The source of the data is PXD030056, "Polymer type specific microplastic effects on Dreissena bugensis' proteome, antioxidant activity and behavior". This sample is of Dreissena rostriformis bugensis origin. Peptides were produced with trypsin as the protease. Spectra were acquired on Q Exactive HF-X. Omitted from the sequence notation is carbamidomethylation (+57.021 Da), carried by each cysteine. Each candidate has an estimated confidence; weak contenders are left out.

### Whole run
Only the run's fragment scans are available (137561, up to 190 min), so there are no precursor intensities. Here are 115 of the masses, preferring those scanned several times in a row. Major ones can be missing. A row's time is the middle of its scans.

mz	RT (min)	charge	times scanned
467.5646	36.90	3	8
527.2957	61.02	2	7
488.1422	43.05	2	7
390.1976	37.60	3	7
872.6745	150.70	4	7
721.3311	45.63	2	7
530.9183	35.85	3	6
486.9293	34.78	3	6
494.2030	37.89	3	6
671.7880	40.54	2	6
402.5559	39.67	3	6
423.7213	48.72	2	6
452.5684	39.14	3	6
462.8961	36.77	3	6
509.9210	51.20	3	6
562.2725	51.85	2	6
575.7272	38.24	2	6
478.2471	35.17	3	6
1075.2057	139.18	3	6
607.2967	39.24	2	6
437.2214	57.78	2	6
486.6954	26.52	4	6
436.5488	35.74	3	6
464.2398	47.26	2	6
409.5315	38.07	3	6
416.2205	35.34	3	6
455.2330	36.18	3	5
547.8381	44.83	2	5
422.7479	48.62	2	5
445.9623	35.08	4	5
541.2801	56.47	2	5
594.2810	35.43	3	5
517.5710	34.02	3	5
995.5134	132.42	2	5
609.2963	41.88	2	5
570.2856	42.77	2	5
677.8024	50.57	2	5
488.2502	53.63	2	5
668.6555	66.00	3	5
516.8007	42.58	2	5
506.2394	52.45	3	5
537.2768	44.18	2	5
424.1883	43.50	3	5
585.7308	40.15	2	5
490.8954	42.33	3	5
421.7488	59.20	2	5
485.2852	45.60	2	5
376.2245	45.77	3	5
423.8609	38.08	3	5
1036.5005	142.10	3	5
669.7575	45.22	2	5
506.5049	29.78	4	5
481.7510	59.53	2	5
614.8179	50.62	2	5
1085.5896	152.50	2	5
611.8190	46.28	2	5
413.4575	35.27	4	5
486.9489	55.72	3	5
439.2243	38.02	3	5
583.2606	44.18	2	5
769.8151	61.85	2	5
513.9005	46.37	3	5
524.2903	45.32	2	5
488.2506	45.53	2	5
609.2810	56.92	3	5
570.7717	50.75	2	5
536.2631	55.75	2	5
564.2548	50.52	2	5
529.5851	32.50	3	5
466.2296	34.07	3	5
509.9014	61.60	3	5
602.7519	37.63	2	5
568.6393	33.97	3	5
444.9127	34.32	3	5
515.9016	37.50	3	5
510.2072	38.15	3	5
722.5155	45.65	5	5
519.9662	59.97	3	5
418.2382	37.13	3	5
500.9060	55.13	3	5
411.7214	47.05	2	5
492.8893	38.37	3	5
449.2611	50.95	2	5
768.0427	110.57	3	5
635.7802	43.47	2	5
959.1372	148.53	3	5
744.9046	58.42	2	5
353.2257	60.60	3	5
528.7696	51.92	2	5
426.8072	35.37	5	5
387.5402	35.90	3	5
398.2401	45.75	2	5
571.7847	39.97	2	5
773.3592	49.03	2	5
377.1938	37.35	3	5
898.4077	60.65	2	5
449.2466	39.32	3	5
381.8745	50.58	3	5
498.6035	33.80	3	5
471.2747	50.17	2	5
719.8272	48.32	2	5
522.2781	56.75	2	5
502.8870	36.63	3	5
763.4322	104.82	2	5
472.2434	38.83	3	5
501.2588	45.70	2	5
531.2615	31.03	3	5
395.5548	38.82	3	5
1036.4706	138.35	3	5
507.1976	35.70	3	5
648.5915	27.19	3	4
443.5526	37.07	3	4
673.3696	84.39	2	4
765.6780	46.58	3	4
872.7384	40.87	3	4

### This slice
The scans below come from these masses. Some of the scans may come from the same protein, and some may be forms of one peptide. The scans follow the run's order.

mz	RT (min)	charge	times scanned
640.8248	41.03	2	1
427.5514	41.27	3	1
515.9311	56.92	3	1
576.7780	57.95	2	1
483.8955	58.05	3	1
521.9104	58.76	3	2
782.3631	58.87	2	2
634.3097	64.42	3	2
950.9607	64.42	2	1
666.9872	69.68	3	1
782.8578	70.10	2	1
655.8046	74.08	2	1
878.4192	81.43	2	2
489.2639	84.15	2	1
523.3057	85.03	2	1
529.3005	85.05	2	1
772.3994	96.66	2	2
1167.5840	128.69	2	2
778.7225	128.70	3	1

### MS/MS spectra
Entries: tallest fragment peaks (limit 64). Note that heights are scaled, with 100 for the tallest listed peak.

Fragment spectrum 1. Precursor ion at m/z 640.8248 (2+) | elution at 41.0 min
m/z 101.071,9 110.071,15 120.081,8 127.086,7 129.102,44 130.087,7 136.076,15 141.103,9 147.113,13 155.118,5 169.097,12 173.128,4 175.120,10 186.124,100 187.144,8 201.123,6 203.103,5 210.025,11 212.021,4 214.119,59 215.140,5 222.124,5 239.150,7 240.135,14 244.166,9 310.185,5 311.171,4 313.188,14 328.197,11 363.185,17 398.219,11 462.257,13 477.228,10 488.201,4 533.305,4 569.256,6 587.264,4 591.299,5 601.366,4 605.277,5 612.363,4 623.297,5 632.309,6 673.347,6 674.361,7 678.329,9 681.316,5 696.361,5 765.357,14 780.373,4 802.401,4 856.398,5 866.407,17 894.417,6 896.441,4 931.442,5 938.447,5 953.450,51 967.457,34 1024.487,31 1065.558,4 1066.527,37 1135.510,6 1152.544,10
First choice: KQAPCYSLTGR, 99%
Annotation: 953.450 [y8] | 1024.487 [y9] | 136.076 [Y immonium] | 240.135 [b2-17] | 328.197 [b3] | 477.228 [y8^2+] | 1152.544 [y10] | 175.120 [y1] | 101.071 [Q immonium] | 239.150 [b2-18] | 1135.510 [y10-17] | 632.309 [p-17^2+] | 931.442 [b8-17] | 856.398 [y7] | 310.185 [b3-18] | 696.361 [y6] | 311.171 [b3-17] | 533.305 [y5]

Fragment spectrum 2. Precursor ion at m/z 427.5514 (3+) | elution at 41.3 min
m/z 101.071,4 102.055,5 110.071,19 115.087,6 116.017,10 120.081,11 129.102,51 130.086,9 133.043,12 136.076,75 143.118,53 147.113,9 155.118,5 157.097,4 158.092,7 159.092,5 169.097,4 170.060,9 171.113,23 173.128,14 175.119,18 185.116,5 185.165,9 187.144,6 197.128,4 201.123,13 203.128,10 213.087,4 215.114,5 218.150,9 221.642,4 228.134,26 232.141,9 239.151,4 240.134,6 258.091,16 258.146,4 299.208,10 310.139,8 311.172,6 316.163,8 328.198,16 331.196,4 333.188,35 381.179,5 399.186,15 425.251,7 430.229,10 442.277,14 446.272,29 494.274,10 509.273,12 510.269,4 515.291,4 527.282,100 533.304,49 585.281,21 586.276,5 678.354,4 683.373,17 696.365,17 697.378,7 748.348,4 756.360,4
Same neutral mass as scan 1, in a different charge state and at about the same time. Shared peaks include scan 1's b3, y1, y5 and y6.
First choice: KQAPCYSLTGR, 99%
Annotation: 136.076 [Y immonium] | 533.304 [y5] | 333.188 [y3] | 446.272 [y4] | 585.281 [b5] | 175.119 [y1] | 696.365 [y6] | 328.198 [b3] | 133.043 [C(cam) immonium] | 120.081 [b2-18^2+] | 232.141 [y2] | 316.163 [y3-17] | 158.092 [y1-17] | 425.251 [b4] | 240.134 [b2-17] | 311.172 [b3-17] | 215.114 [y2-17] | 748.348 [b6] | 101.071 [Q immonium] | 678.354 [y6-18] | 239.151 [b2-18] | 515.291 [y5-18]
Apparently also in the isolation window: AVGVPPDAK [z=2] - 147.113 [y1] | 171.113 [b2] | 218.150 [y2] | 228.134 [b3] | 430.229 [y4] | 527.282 [y5] | 683.373 [y7]

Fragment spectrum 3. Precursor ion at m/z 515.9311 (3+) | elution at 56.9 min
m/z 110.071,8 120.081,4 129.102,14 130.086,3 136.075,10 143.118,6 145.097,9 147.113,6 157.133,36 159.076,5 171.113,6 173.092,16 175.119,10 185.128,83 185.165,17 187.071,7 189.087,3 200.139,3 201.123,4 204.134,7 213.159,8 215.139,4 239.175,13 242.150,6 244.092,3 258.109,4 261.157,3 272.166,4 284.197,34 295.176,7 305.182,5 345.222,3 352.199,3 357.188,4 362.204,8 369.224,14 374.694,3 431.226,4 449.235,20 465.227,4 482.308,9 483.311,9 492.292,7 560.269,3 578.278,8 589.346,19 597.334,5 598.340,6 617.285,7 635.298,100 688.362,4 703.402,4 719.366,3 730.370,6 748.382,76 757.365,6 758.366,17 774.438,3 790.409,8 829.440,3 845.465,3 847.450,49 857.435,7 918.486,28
First choice: SEHSKGPAYPFGIR, 55%
Annotation: 589.346 [y5] | 175.119 [y1] | 136.075 [Y immonium] | 110.071 [H immonium] | 492.292 [y4] | 295.176 [y5^2+] | 120.081 [F immonium] | 345.222 [y3] | 189.087 [a2]
Apparently also in the isolation window: TAVCDIPPR [z=2] - 173.092 [b2] | 369.224 [y3] | 482.308 [y4] | 597.334 [y5] | 757.365 [y6]

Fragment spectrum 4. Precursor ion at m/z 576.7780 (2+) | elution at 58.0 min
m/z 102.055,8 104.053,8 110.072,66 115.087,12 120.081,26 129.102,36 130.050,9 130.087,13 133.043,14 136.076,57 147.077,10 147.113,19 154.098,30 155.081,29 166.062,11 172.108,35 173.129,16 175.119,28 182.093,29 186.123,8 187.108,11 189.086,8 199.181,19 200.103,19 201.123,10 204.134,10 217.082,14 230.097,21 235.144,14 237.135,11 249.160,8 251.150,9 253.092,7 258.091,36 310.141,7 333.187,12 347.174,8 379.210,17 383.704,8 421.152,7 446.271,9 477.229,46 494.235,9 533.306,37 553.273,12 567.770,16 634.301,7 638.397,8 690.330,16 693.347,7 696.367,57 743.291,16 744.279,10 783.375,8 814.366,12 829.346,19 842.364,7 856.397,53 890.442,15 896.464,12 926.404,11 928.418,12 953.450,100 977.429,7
Against scan 2, this peptide measures about 128.09 Da lighter. Shared peaks include that scan's y1, y3, y4, y5 and y6. Moved by the same mass: that scan's b3 to 200.103 (b2 here).
First choice: QAPCYSLTGR, 99%
Annotation: 953.450 [y8] | 696.367 [y6] | 136.076 [Y immonium] | 856.397 [y7] | 477.229 [y8^2+] | 533.306 [y5] | 258.091 [internal PC] | 172.108 [a2] | 182.093 [b2-18] | 175.119 [y1] | 230.097 [internal PC-28] | 200.103 [b2] | 173.129 [internal SL-28] | 567.770 [p-18^2+] | 133.043 [C(cam) immonium] | 333.187 [y3] | 201.123 [internal SL] | 446.271 [y4] | 421.152 [internal PCY]

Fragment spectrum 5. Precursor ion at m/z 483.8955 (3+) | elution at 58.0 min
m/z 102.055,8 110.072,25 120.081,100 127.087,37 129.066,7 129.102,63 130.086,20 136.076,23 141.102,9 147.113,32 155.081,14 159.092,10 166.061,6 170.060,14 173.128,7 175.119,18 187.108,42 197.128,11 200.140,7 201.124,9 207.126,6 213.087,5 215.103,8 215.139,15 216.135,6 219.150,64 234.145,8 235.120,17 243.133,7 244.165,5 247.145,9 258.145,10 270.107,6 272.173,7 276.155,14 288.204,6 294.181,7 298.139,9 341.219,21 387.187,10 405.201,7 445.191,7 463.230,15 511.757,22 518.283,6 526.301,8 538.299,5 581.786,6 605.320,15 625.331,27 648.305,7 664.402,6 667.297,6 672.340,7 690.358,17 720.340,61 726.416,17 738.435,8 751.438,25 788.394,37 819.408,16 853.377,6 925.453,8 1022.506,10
First choice: GPDGTPHYSLYSR, 99%
Annotation: 788.394 [y6] | 127.087 [a2] | 625.331 [y5] | 110.072 [H immonium] | 136.076 [Y immonium] | 511.757 [y8^2+] | 175.119 [y1] | 463.230 [y7^2+] | 155.081 [b2] | 1022.506 [y8] | 925.453 [y7] | 648.305 [y11^2+] | 270.107 [b3] | 581.786 [y10-18^2+] | 538.299 [y4]

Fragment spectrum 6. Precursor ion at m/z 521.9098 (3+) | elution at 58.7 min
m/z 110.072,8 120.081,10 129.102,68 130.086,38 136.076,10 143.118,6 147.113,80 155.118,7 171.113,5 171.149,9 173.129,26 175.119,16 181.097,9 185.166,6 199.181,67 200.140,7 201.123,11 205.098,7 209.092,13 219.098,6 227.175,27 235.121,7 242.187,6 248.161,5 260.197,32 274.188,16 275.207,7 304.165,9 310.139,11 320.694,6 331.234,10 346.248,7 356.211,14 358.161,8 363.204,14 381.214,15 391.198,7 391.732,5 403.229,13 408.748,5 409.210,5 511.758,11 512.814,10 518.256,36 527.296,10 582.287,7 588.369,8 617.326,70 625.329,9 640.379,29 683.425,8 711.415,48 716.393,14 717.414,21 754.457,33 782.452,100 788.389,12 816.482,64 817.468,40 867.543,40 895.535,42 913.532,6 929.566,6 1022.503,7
Relative to scan 5, this peptide measures about 114.04 Da heavier. The peaks in common include scan 5's y1, y5, y6, y8 and y8^2+.
First choice: NGPDGTPHYSLYSR, 90%
Annotation: 175.119 [y1] | 788.389 [y6] | 511.758 [y8^2+] | 136.076 [Y immonium] | 625.329 [y5] | 304.165 [y5-18^2+] | 110.072 [H immonium] | 1022.503 [y8]

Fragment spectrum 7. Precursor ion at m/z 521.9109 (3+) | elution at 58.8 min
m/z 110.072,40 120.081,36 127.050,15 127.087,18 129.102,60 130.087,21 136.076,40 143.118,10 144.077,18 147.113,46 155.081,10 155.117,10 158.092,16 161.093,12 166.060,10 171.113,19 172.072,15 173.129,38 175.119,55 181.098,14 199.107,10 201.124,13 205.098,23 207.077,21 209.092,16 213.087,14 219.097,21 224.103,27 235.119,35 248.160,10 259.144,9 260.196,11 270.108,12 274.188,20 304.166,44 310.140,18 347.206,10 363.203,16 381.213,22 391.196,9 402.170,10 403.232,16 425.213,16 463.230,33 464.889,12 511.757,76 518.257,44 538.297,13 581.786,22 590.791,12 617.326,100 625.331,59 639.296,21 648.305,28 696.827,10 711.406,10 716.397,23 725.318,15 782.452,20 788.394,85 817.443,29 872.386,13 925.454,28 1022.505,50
The same precursor as scan 6 and at about the same time. Shared peaks include that scan's y1, y5, y6, y8 and y8^2+.
First choice: NGPDGTPHYSLYSR, 99%
Annotation: 788.394 [y6] | 511.757 [y8^2+] | 625.331 [y5] | 175.119 [y1] | 1022.505 [y8] | 304.166 [y5-18^2+] | 136.076 [Y immonium] | 110.072 [H immonium] | 173.129 [internal SL-28] | 235.119 [internal PH] | 463.230 [y7^2+] | 648.305 [y11^2+] | 925.454 [y7] | 581.786 [y10-18^2+] | 639.296 [y11-18^2+] | 171.113 [internal TP-28] | 144.077 [a2] | 127.087 [internal GP-28] | 425.213 [y3] | 158.092 [y1-17] | 172.072 [b2] | 181.098 [internal TP-18] | 213.087 [internal PD] | 201.124 [internal SL] | 538.297 [y4] | 464.889 [y12^3+] | 590.791 [y10^2+] | 270.108 [internal GPD] | 199.107 [internal TP] | 696.827 [y12^2+] | 155.081 [internal GP]

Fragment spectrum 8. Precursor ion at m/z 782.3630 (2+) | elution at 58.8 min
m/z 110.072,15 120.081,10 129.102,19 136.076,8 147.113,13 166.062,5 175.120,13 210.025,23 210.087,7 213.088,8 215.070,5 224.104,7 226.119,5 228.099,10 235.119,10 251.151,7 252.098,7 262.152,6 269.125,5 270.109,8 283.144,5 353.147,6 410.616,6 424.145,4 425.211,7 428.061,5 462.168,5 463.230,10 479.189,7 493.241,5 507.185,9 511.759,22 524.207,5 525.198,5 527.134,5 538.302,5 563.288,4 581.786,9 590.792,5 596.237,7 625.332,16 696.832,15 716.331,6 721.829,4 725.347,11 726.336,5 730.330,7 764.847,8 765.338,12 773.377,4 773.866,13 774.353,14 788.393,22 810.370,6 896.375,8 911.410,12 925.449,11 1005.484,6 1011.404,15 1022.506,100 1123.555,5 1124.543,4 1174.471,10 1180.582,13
Same neutral mass as scan 7, in a different charge state and at about the same time. The peaks in common include that scan's y5, y6, y7, y7^2+, y8, y8^2+, y10^2+ and y12^2+.
First choice: NGPDGTPHYSLYSR, 99%
Annotation: 1022.506 [y8] | 788.393 [y6] | 511.759 [y8^2+] | 625.332 [y5] | 696.832 [y12^2+] | 110.072 [H immonium] | 175.120 [y1] | 1180.582 [y10] | 925.449 [y7] | 725.347 [y13^2+] | 235.119 [internal PH] | 463.230 [y7^2+] | 581.786 [y10-18^2+] | 213.088 [internal PD] | 270.109 [internal GPD] | 136.076 [Y immonium] | 252.098 [b3-17] | 425.211 [y3] | 262.152 [y2] | 1005.484 [y8-17] | 716.331 [y13-18^2+] | 538.302 [y4] | 524.207 [b6-18] | 1123.555 [y9] | 269.125 [b3] | 525.198 [b6-17] | 590.792 [y10^2+] | 424.145 [b5-17]

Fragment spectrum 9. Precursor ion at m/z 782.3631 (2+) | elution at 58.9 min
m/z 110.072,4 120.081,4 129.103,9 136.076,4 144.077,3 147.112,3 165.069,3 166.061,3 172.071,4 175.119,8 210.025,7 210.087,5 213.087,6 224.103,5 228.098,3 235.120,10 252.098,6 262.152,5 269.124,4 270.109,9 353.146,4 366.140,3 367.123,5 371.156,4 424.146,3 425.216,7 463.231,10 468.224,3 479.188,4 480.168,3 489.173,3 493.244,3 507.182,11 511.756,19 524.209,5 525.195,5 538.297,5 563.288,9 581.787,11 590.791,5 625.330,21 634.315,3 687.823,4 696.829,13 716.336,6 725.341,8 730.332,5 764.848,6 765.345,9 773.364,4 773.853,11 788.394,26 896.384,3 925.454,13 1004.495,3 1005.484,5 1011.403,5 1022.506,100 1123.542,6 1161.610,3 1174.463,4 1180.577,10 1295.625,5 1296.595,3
The same precursor as scan 8 and at about the same time. Recurring here: that scan's y7^2+, y8, y8^2+, y9, y10, y10^2+, y12^2+ and y13^2+.
First choice: NGPDGTPHYSLYSR, 99%
Annotation: 1022.506 [y8] | 788.394 [y6] | 625.330 [y5] | 511.756 [y8^2+] | 696.829 [y12^2+] | 925.454 [y7] | 581.787 [y10-18^2+] | 773.853 [p-17^2+] | 1180.577 [y10] | 235.120 [internal PH] | 463.231 [y7^2+] | 270.109 [internal GPD] | 175.119 [y1] | 725.341 [y13^2+] | 425.216 [y3] | 1123.542 [y9] | 716.336 [y13-18^2+] | 252.098 [b3-17] | 213.087 [internal PD] | 525.195 [b6-17] | 262.152 [y2] | 367.123 [b4-17] | 590.791 [y10^2+] | 538.297 [y4] | 1005.484 [y8-17] | 524.209 [b6-18] | 773.364 [p-18^2+] | 687.823 [y12-18^2+] | 136.076 [Y immonium] | 110.072 [H immonium] | 172.071 [b2] | 269.124 [b3] | 371.156 [internal PDGT] | 1004.495 [y8-18] | 424.146 [b5-17] | 144.077 [a2] | 366.140 [b4-18]

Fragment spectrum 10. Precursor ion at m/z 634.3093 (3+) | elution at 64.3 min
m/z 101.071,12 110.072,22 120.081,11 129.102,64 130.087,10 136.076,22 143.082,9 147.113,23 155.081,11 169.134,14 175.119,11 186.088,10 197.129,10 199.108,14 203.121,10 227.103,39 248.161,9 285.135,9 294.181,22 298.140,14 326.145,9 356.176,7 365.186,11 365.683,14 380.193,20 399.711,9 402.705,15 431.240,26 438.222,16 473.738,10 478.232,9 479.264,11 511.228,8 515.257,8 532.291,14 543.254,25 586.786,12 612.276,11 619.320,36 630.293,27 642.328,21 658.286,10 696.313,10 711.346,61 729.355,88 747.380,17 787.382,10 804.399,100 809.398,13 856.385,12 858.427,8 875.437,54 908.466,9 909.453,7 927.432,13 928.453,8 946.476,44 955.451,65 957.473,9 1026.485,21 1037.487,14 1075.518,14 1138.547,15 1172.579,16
First choice: VPGPGAYSPEAAGQSTHFK, 98%
Annotation: 804.399 [y7] | 729.355 [b8] | 955.451 [b10] | 129.102 [y1-18] | 711.346 [b8-18] | 875.437 [y8] | 946.476 [y9] | 227.103 [internal PE] | 619.320 [y5] | 431.240 [y3] | 543.254 [internal PGPGAY] | 147.113 [y1] | 110.072 [H immonium] | 294.181 [y2] | 136.076 [Y immonium] | 642.328 [b7] | 1026.485 [b11] | 380.193 [internal PGPGA] | 747.380 [y6] | 1172.579 [y11] | 438.222 [y8^2+] | 402.705 [y7^2+] | 298.140 [internal PEA] | 169.134 [a2] | 199.108 [internal PE-28] | 532.291 [y4] | 1075.518 [y10] | 365.683 [y6-17^2+] | 586.786 [y11^2+] | 101.071 [Q immonium] | 155.081 [internal PG] | 120.081 [F immonium] | 365.186 [y6-18^2+] | 479.264 [b6] | 787.382 [y7-17] | 130.087 [y1-17] | 186.088 [internal GQ] | 473.738 [y9^2+] | 197.129 [b2] | 143.082 [internal AA] | 285.135 [internal HF] | 326.145 [internal STH] | 515.257 [y4-17] | 928.453 [y9-18]

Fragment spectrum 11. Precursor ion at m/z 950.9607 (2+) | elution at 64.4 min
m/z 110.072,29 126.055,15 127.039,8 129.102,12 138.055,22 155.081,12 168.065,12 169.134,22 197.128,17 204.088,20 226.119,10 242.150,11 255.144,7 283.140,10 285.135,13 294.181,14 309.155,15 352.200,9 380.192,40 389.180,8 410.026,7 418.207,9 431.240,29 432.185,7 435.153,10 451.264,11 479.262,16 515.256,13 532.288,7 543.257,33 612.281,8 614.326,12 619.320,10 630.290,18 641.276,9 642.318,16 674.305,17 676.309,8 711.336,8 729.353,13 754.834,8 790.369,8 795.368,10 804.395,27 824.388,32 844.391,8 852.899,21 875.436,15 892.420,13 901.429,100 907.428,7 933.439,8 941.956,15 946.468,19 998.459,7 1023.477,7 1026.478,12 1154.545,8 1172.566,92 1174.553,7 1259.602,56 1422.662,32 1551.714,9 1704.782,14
Same neutral mass as scan 10, in a different charge state and at about the same time. Shared peaks include scan 10's y2, y3, y4, y5, y7, y8, y9 and y11.
First choice: VPGPGAYSPEAAGQSTHFK, 99%
Annotation: 901.429 [y18^2+] | 1172.566 [y11] | 1259.602 [y12] | 380.192 [internal PGPGA] | 543.257 [internal PGPGAY] | 1422.662 [y13] | 824.388 [y16^2+] | 110.072 [H immonium] | 431.240 [y3] | 804.395 [y7] | 169.134 [a2] | 852.899 [y17^2+] | 946.468 [y9] | 197.128 [b2] | 479.262 [b6] | 642.318 [b7] | 941.956 [p-18^2+] | 875.436 [y8] | 309.155 [internal PGPG] | 1704.782 [y17] | 294.181 [y2] | 515.256 [y4-17] | 285.135 [internal HF] | 892.420 [y18-18^2+] | 729.353 [b8] | 129.102 [y1-18] | 1026.478 [b11] | 614.326 [a7] | 155.081 [internal PG] | 451.264 [a6] | 226.119 [internal PGA] | 283.140 [internal GPGA] | 619.320 [y5] | 795.368 [b17-18^2+] | 711.336 [b8-18] | 844.391 [y17-17^2+] | 1154.545 [b13] | 389.180 [internal PGAY] | 532.288 [y4]

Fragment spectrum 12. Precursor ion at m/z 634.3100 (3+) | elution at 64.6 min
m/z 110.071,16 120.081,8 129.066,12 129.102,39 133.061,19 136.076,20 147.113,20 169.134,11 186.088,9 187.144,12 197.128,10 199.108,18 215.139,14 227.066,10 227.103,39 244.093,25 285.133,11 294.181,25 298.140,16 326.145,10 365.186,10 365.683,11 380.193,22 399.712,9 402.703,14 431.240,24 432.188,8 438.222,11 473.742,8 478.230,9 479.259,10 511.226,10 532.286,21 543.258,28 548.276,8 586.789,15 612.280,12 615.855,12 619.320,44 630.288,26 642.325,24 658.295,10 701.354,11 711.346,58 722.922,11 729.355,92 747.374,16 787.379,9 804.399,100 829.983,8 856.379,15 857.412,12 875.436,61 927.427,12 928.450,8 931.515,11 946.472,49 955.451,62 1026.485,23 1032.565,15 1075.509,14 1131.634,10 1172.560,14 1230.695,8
Same neutral mass as scan 11, at another charge and at about the same time. Shared peaks include that scan's y2, y3, y4, y5, y7, y8, y9 and y11.
First choice: VPGPGAYSPEAAGQSTHFK, 98%
Annotation: 804.399 [y7] | 729.355 [b8] | 955.451 [b10] | 875.436 [y8] | 711.346 [b8-18] | 946.472 [y9] | 619.320 [y5] | 227.103 [internal PE] | 129.102 [y1-18] | 543.258 [internal PGPGAY] | 294.181 [y2] | 431.240 [y3] | 642.325 [b7] | 1026.485 [b11] | 380.193 [internal PGPGA] | 532.286 [y4] | 136.076 [Y immonium] | 147.113 [y1] | 199.108 [internal PE-28] | 747.374 [y6] | 110.071 [H immonium] | 298.140 [internal PEA] | 586.789 [y11^2+] | 1172.560 [y11] | 402.703 [y7^2+] | 1075.509 [y10] | 129.066 [internal GA] | 285.133 [internal HF] | 365.683 [y6-17^2+] | 169.134 [a2] | 438.222 [y8^2+] | 365.186 [y6-18^2+] | 479.259 [b6] | 326.145 [internal STH] | 197.128 [b2] | 186.088 [internal GQ] | 787.379 [y7-17] | 473.742 [y9^2+] | 120.081 [F immonium]

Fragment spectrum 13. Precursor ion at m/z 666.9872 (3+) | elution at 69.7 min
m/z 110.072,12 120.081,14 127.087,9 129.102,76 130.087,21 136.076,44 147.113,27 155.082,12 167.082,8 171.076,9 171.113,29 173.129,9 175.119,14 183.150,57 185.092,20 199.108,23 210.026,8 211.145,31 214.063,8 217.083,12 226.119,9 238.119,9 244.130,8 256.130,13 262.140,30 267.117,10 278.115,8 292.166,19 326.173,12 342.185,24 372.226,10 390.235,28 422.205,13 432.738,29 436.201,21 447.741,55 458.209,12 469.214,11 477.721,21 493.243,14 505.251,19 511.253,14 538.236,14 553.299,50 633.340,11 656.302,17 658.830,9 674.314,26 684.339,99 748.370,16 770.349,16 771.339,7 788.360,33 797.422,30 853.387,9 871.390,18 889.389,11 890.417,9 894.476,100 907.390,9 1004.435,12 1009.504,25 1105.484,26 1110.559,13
First choice: TPGPGTYNTTDPIMYKDK, 95%
Annotation: 894.476 [y7] | 684.339 [y5] | 129.102 [y1-18] | 183.150 [internal PI-28] | 447.741 [y7^2+] | 553.299 [y4] | 136.076 [Y immonium] | 788.360 [b8] | 211.145 [internal PI] | 262.140 [y2] | 797.422 [y6] | 171.113 [a2] | 390.235 [y3] | 147.113 [y1] | 1105.484 [b11] | 674.314 [b7] | 1009.504 [y8] | 342.185 [internal PIM] | 199.108 [b2] | 130.087 [y1-17] | 292.166 [internal YK] | 505.251 [y8^2+] | 871.390 [b9-18] | 656.302 [b7-18] | 748.370 [internal PIMYKD] | 770.349 [b8-18] | 511.253 [b6] | 493.243 [b6-18] | 538.236 [internal MYKD] | 256.130 [b3] | 1110.559 [y9] | 217.083 [internal TD] | 155.082 [internal PG] | 326.173 [internal DPI] | 633.340 [internal PIMYK] | 372.226 [y3-18] | 238.119 [b3-18] | 127.087 [internal PG-28] | 278.115 [internal YN] | 244.130 [y2-18] | 771.339 [b8-17]

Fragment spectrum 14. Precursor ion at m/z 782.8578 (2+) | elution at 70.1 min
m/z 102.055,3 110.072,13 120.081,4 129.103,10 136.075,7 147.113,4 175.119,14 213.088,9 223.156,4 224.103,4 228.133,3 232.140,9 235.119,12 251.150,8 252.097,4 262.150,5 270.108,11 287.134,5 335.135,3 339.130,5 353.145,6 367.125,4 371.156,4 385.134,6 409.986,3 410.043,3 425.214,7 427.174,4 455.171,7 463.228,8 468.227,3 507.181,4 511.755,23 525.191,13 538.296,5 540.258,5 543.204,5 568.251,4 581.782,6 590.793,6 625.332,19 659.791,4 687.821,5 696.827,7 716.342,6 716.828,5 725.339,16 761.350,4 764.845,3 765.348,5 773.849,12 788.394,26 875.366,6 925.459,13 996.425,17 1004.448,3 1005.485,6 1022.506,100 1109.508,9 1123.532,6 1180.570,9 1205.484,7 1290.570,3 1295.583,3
Relative to scan 9, the neutral mass is about 0.99 Da heavier. Recurring here: scan 9's y7, y7^2+, y8, y8^2+, y10, y10^2+, y12^2+ and y13^2+. Moved by the same mass: scan 9's b3 to 270.108.
First choice: N[Deamidated]GPDGTPHYSLYSR, 99%
Annotation: 1022.506 [y8] | 788.394 [y6] | 511.755 [y8^2+] | 625.332 [y5] | 725.339 [y13^2+] | 175.119 [y1] | 110.072 [H immonium] | 925.459 [y7] | 525.191 [b6-18] | 773.849 [p-18^2+] | 235.119 [internal PH] | 270.108 [b3] | 213.088 [internal PD] | 1180.570 [y10] | 463.228 [y7^2+] | 696.827 [y12^2+] | 425.214 [y3] | 136.075 [Y immonium] | 581.782 [y10-18^2+] | 716.342 [y13-18^2+] | 1005.485 [y8-17] | 385.134 [b4] | 590.793 [y10^2+] | 262.150 [y2] | 538.296 [y4] | 543.204 [b6] | 687.821 [y12-18^2+] | 716.828 [y13-17^2+] | 367.125 [b4-18] | 371.156 [internal PDGT] | 252.097 [b3-18] | 1295.583 [y11]

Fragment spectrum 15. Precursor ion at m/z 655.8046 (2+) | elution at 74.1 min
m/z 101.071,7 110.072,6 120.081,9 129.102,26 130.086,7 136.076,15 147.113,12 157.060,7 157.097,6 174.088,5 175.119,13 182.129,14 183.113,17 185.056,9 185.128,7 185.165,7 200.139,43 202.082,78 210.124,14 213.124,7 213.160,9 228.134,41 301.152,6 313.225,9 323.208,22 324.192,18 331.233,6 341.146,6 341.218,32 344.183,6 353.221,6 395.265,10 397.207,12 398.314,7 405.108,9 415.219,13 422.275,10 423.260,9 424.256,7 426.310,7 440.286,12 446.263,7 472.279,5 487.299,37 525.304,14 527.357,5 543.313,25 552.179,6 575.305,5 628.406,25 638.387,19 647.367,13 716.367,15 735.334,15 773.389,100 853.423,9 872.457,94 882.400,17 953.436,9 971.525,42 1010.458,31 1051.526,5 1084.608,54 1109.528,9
First choice: SNVGAFCEDLAK, 99%
Annotation: 202.082 [b2] | 200.139 [y2-18] | 228.134 [internal VGA] | 1010.458 [y9] | 129.102 [y1-18] | 882.400 [y7] | 735.334 [y6] | 147.113 [y1] | 313.225 [y3-18] | 120.081 [F immonium] | 1109.528 [y10] | 953.436 [y8] | 185.056 [b2-17] | 405.108 [internal CED] | 446.263 [y4] | 130.086 [y1-17] | 331.233 [y3] | 341.146 [b4-17] | 552.179 [internal FCED] | 301.152 [b3] | 575.305 [y5] | 174.088 [a2]

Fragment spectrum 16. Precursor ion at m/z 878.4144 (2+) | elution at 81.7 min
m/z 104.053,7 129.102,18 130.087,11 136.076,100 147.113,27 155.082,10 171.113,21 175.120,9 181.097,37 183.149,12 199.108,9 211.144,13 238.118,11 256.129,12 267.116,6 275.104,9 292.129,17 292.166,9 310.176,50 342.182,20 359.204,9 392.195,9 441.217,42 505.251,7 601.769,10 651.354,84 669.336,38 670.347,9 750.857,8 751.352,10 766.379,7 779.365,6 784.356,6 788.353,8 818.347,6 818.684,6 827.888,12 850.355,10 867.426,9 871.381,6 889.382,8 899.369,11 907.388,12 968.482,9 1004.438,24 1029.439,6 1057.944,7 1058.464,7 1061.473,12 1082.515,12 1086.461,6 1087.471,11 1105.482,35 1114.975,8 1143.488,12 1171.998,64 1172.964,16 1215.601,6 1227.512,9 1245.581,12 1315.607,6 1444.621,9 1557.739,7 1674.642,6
Relative to scan 13, the neutral mass is about 243.13 Da lighter. Shared peaks include that scan's b2, b3, b8, b11 and y1. Moved by the same mass: scan 13's y4 to 310.176 (y2 here), y5 to 441.217 (y3 here), y7 to 651.354 (y5 here), y8 to 766.379 (y6 here), y9 to 867.426 (y7 here).
First choice: TPGPGTYNTTDPIMYK, 99%
Annotation: 136.076 [Y immonium] | 651.354 [y5] | 310.176 [y2] | 441.217 [y3] | 181.097 [b2-18] | 1105.482 [b11] | 147.113 [y1] | 171.113 [a2] | 342.182 [internal PIM] | 129.102 [y1-18] | 211.144 [internal PI] | 1082.515 [y9] | 827.888 [y15^2+] | 1245.581 [y10] | 183.149 [internal PI-28] | 256.129 [b3] | 130.087 [y1-17] | 1087.471 [b11-18] | 238.118 [b3-18] | 751.352 [y13^2+ isotope] | 155.082 [internal PG] | 867.426 [y7] | 292.166 [y2-18] | 199.108 [b2] | 968.482 [y8] | 392.195 [b5-18] | 750.857 [y13^2+] | 788.353 [b8] | 505.251 [internal PIMY] | 766.379 [y6] | 1557.739 [y14] | 104.053 [M immonium] | 779.365 [y14^2+] | 1315.607 [b13]

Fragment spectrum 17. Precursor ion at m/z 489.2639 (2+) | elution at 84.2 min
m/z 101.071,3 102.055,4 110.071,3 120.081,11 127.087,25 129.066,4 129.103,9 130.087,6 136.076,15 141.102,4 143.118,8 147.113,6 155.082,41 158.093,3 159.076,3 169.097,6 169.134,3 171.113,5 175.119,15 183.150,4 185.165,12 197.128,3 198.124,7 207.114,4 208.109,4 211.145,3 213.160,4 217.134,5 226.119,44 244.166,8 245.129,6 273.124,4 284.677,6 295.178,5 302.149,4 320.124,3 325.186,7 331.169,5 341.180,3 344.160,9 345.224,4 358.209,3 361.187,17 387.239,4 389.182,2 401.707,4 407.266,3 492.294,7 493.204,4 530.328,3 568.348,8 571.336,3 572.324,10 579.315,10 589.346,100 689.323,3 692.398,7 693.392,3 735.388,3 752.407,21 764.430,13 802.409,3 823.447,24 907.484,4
First choice: GPAYPFGIR, 99%
Annotation: 589.346 [y5] | 226.119 [b3] | 155.082 [b2] | 127.087 [a2] | 823.447 [y7] | 752.407 [y6] | 361.187 [a4] | 136.076 [Y immonium] | 175.119 [y1] | 120.081 [F immonium] | 572.324 [y5-17] | 143.118 [internal GI-28] | 492.294 [y4] | 198.124 [a3] | 169.097 [internal PA] | 245.129 [internal PF] | 295.178 [y5^2+] | 217.134 [internal PF-28] | 171.113 [internal GI] | 302.149 [internal PFG] | 208.109 [b3-18] | 141.102 [internal PA-28] | 345.224 [y3] | 158.093 [y1-17] | 735.388 [y6-17] | 389.182 [b4]

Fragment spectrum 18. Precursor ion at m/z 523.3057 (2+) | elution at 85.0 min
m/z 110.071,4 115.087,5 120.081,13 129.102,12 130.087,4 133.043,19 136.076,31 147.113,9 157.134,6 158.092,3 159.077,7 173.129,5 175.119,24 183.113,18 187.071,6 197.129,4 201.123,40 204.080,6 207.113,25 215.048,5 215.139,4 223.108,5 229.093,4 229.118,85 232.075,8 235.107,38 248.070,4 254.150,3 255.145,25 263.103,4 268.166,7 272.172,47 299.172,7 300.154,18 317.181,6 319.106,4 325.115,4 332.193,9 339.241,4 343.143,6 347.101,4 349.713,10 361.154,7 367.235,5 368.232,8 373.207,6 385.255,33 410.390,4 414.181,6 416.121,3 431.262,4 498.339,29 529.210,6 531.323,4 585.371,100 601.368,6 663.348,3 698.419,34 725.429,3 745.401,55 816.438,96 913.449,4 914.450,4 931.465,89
First choice: YALPGLVGQK, 85%
Annotation: 235.107 [b2] | 698.419 [y7] | 136.076 [Y immonium] | 207.113 [a2] | 129.102 [y1-18] | 349.713 [y7^2+] | 332.193 [y3] | 147.113 [y1] | 601.368 [y6] | 130.087 [y1-17] | 431.262 [y4]

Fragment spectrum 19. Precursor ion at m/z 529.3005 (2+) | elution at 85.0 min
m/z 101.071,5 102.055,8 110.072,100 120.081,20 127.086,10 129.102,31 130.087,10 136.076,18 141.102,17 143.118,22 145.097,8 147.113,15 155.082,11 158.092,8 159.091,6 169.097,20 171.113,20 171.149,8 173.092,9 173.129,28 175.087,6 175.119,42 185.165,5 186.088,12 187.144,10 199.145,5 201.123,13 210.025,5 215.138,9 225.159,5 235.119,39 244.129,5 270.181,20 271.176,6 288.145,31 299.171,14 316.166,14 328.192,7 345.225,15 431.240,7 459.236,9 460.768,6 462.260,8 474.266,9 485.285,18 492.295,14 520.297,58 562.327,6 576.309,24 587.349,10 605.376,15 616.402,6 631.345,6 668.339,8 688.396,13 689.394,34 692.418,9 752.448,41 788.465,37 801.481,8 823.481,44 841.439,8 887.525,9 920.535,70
First choice: HPAFIFGIR, 99%
Annotation: 110.072 [H immonium] | 920.535 [y8] | 520.297 [p-18^2+] | 823.481 [y7] | 175.119 [y1] | 752.448 [y6] | 235.119 [b2] | 288.145 [b3-18] | 143.118 [internal GI-28] | 169.097 [internal PA] | 171.113 [internal GI] | 120.081 [F immonium] | 141.102 [internal PA-28] | 345.225 [y3] | 605.376 [y5] | 316.166 [internal PAF] | 492.295 [y4] | 158.092 [y1-17] | 460.768 [y8^2+] | 271.176 [y2-17]

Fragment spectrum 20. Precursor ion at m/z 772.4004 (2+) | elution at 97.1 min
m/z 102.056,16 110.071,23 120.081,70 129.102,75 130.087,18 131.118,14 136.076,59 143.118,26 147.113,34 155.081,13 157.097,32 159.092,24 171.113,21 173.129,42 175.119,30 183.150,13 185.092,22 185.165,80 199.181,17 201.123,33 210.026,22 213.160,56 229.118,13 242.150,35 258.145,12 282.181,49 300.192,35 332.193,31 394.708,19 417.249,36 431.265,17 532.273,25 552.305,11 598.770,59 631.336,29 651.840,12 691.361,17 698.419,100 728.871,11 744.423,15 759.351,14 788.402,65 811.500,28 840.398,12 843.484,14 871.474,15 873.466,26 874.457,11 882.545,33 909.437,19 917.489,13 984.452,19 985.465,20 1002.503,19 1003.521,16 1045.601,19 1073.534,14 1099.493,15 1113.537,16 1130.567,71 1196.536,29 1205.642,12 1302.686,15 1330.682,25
Against scan 18, this peptide measures about 498.19 Da heavier. Shared peaks include that scan's y1, y3, y4 and y7.
First choice: SPGPCYALPGLVGQK, 99%
Annotation: 698.419 [y7] | 129.102 [y1-18] | 136.076 [Y immonium] | 282.181 [internal ALP] | 147.113 [y1] | 882.545 [y9] | 157.097 [a2] | 332.193 [y3] | 811.500 [y8] | 185.092 [b2] | 1045.601 [y10] | 130.087 [y1-17] | 431.265 [y4] | 1113.537 [b11] | 1302.686 [y12] | 651.840 [y12^2+] | 258.145 [y2-17] | 1205.642 [y11] | 728.871 [y14^2+]

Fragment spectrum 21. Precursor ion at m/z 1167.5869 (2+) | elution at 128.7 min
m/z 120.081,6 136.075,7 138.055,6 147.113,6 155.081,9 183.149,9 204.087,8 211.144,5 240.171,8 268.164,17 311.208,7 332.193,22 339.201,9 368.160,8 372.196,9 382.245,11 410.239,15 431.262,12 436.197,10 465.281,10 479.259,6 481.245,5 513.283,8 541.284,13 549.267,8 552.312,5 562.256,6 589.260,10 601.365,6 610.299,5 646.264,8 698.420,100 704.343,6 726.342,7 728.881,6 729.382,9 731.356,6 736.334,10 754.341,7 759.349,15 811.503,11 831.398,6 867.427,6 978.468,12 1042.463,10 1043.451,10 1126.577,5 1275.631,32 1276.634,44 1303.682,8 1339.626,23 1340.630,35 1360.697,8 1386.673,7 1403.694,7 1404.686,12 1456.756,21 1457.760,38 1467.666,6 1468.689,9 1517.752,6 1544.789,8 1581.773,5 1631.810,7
Relative to scan 20, the neutral mass is about 790.37 Da heavier. Recurring here: scan 20's y1, y3, y4, y7, y8 and y14^2+.
First choice: GPIAAMYSSPGPCYALPGLVGQK, 99%
Annotation: 698.420 [y7] | 332.193 [y3] | 1456.756 [y14] | 268.164 [b3] | 410.239 [b5] | 541.284 [b6] | 431.262 [y4] | 382.245 [a5] | 811.503 [y8] | 339.201 [b4] | 729.382 [y14^2+ isotope] | 155.081 [b2] | 513.283 [a6] | 646.264 [internal PGPCYA] | 240.171 [a3] | 311.208 [a4] | 136.075 [Y immonium] | 147.113 [y1] | 601.365 [y6] | 728.881 [y14^2+] | 704.343 [b7] | 552.312 [internal PGLVGQ]

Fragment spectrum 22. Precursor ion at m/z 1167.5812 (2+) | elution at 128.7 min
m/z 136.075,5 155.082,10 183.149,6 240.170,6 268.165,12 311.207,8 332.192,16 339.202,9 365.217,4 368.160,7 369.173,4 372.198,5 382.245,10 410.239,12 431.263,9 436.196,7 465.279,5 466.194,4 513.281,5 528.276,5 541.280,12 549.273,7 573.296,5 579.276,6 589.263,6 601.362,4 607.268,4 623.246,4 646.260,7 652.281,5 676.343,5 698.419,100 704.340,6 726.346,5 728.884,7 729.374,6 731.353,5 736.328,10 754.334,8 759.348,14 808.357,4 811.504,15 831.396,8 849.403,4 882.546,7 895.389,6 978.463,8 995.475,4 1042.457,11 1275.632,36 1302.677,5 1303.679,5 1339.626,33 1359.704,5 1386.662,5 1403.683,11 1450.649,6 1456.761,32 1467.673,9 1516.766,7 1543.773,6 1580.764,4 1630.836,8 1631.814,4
The same precursor as scan 21 and at about the same time. Recurring here: that scan's b7, y3, y4, y6, y7, y8, y14 and y14^2+.
First choice: GPIAAMYSSPGPCYALPGLVGQK, 99%
Annotation: 698.419 [y7] | 1456.761 [y14] | 332.192 [y3] | 811.504 [y8] | 268.165 [b3] | 541.280 [b6] | 410.239 [b5] | 382.245 [a5] | 155.082 [b2] | 431.263 [y4] | 339.202 [b4] | 1630.836 [y16] | 311.207 [a4] | 728.884 [y14^2+] | 882.546 [y9] | 646.260 [internal PGPCYA] | 1543.773 [y15] | 240.170 [a3] | 704.340 [b7] | 513.281 [a6] | 1303.679 [y12 isotope] | 1359.704 [y13] | 676.343 [a7] | 1302.677 [y12] | 136.075 [Y immonium] | 601.362 [y6]

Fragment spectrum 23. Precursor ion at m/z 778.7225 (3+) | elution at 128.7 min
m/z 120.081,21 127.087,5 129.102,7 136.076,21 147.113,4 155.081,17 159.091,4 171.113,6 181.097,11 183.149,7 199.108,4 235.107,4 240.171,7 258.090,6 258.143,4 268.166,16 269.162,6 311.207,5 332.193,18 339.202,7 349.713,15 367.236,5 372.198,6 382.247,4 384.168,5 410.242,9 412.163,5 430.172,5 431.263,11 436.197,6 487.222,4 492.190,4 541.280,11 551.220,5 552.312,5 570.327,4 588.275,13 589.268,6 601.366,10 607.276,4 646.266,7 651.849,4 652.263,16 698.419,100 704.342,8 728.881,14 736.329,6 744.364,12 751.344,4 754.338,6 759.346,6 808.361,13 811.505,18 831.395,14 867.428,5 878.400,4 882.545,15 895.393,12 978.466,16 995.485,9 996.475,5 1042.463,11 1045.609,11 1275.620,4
Same neutral mass as scan 22, in a different charge state and at about the same time. Shared peaks include that scan's b7, y3, y4, y6, y7, y8, y9 and y14^2+.
First choice: GPIAAMYSSPGPCYALPGLVGQK, 99%
Annotation: 698.419 [y7] | 136.076 [Y immonium] | 811.505 [y8] | 332.193 [y3] | 155.081 [b2] | 268.166 [b3] | 349.713 [y7^2+] | 882.545 [y9] | 728.881 [y14^2+] | 1045.609 [y10] | 541.280 [b6] | 431.263 [y4] | 601.366 [y6] | 410.242 [b5] | 704.342 [b7] | 129.102 [y1-18] | 240.171 [a3] | 646.266 [internal PGPCYA] | 339.202 [b4] | 258.090 [internal PC] | 367.236 [internal PGLV] | 127.087 [a2] | 552.312 [internal PGLVGQ] | 311.207 [a4] | 412.163 [internal PGPC] | 651.849 [y12^2+] | 878.400 [b9] | 382.247 [a5] | 492.190 [internal PCYA] | 258.143 [y2-17] | 147.113 [y1] | 235.107 [internal YA]
Apparently also in the isolation window: LGSEGYFIQPTVFSGVTDNM[Oxidation]R [z=3] - 171.113 [b2] | 436.197 [y3] | 551.220 [y4] | 607.276 [b6] | 751.344 [y6] | 754.338 [b7] | 808.361 [y7] | 867.428 [b8] | 895.393 [y8] | 995.485 [b9] | 1042.463 [y9]

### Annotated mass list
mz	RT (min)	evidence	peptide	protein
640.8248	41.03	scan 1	KQAPCYSLTGR	Outer dense fiber protein 3 (A0A9D4CL53)
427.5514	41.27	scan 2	KQAPCYSLTGR	Outer dense fiber protein 3 (A0A9D4CL53)
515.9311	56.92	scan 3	SEHSKGPAYPFGIR (uncertain)	Outer dense fiber protein 3 (A0A9D4CL53), if the peptide is right
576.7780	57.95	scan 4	QAPCYSLTGR	Outer dense fiber protein 3 (A0A9D4CL53)
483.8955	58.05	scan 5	GPDGTPHYSLYSR	Outer dense fiber protein 3 (A0A9D4CL53)
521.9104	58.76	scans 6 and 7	NGPDGTPHYSLYSR	Outer dense fiber protein 3 (A0A9D4CL53)
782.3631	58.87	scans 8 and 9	NGPDGTPHYSLYSR	Outer dense fiber protein 3 (A0A9D4CL53)
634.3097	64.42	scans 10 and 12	VPGPGAYSPEAAGQSTHFK	Outer dense fiber protein 3 (A0A9D4CL53)
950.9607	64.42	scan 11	VPGPGAYSPEAAGQSTHFK	Outer dense fiber protein 3 (A0A9D4CL53)
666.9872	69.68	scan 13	TPGPGTYNTTDPIMYKDK	Outer dense fiber protein 3 (A0A9D4CL53)
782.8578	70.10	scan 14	N[Deamidated]GPDGTPHYSLYSR	Outer dense fiber protein 3 (A0A9D4CL53)
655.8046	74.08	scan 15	SNVGAFCEDLAK	Outer dense fiber protein 3 (A0A9D4CL53)
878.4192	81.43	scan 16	TPGPGTYNTTDPIMYK	Outer dense fiber protein 3 (A0A9D4CL53)
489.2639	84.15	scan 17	GPAYPFGIR	Outer dense fiber protein 3 (A0A9D4CL53)
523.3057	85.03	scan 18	YALPGLVGQK	Outer dense fiber protein 3 (A0A9D4CL53)
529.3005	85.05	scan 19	HPAFIFGIR	Outer dense fiber protein 3 (A0A9D4CL53)
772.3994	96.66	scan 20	SPGPCYALPGLVGQK	Outer dense fiber protein 3 (A0A9D4CL53)
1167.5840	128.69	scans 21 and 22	GPIAAMYSSPGPCYALPGLVGQK	Outer dense fiber protein 3 (A0A9D4CL53)
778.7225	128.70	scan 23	GPIAAMYSSPGPCYALPGLVGQK	Outer dense fiber protein 3 (A0A9D4CL53)

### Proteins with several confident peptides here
- Scans 1, 2, 4, 5, 6, 7, 8, 9, 10, 11, 12, 13, 14, 15, 16, 17, 18, 19, 20, 21, 22 and 23: 13 peptides of Outer dense fiber protein 3 (DPMN_052261, A0A9D4CL53, Dreissena polymorpha). These scans cover residues 10-32, 43-51, 74-87, 96-123 and 153-193 of its 252 residues. Scan 3 may belong here too.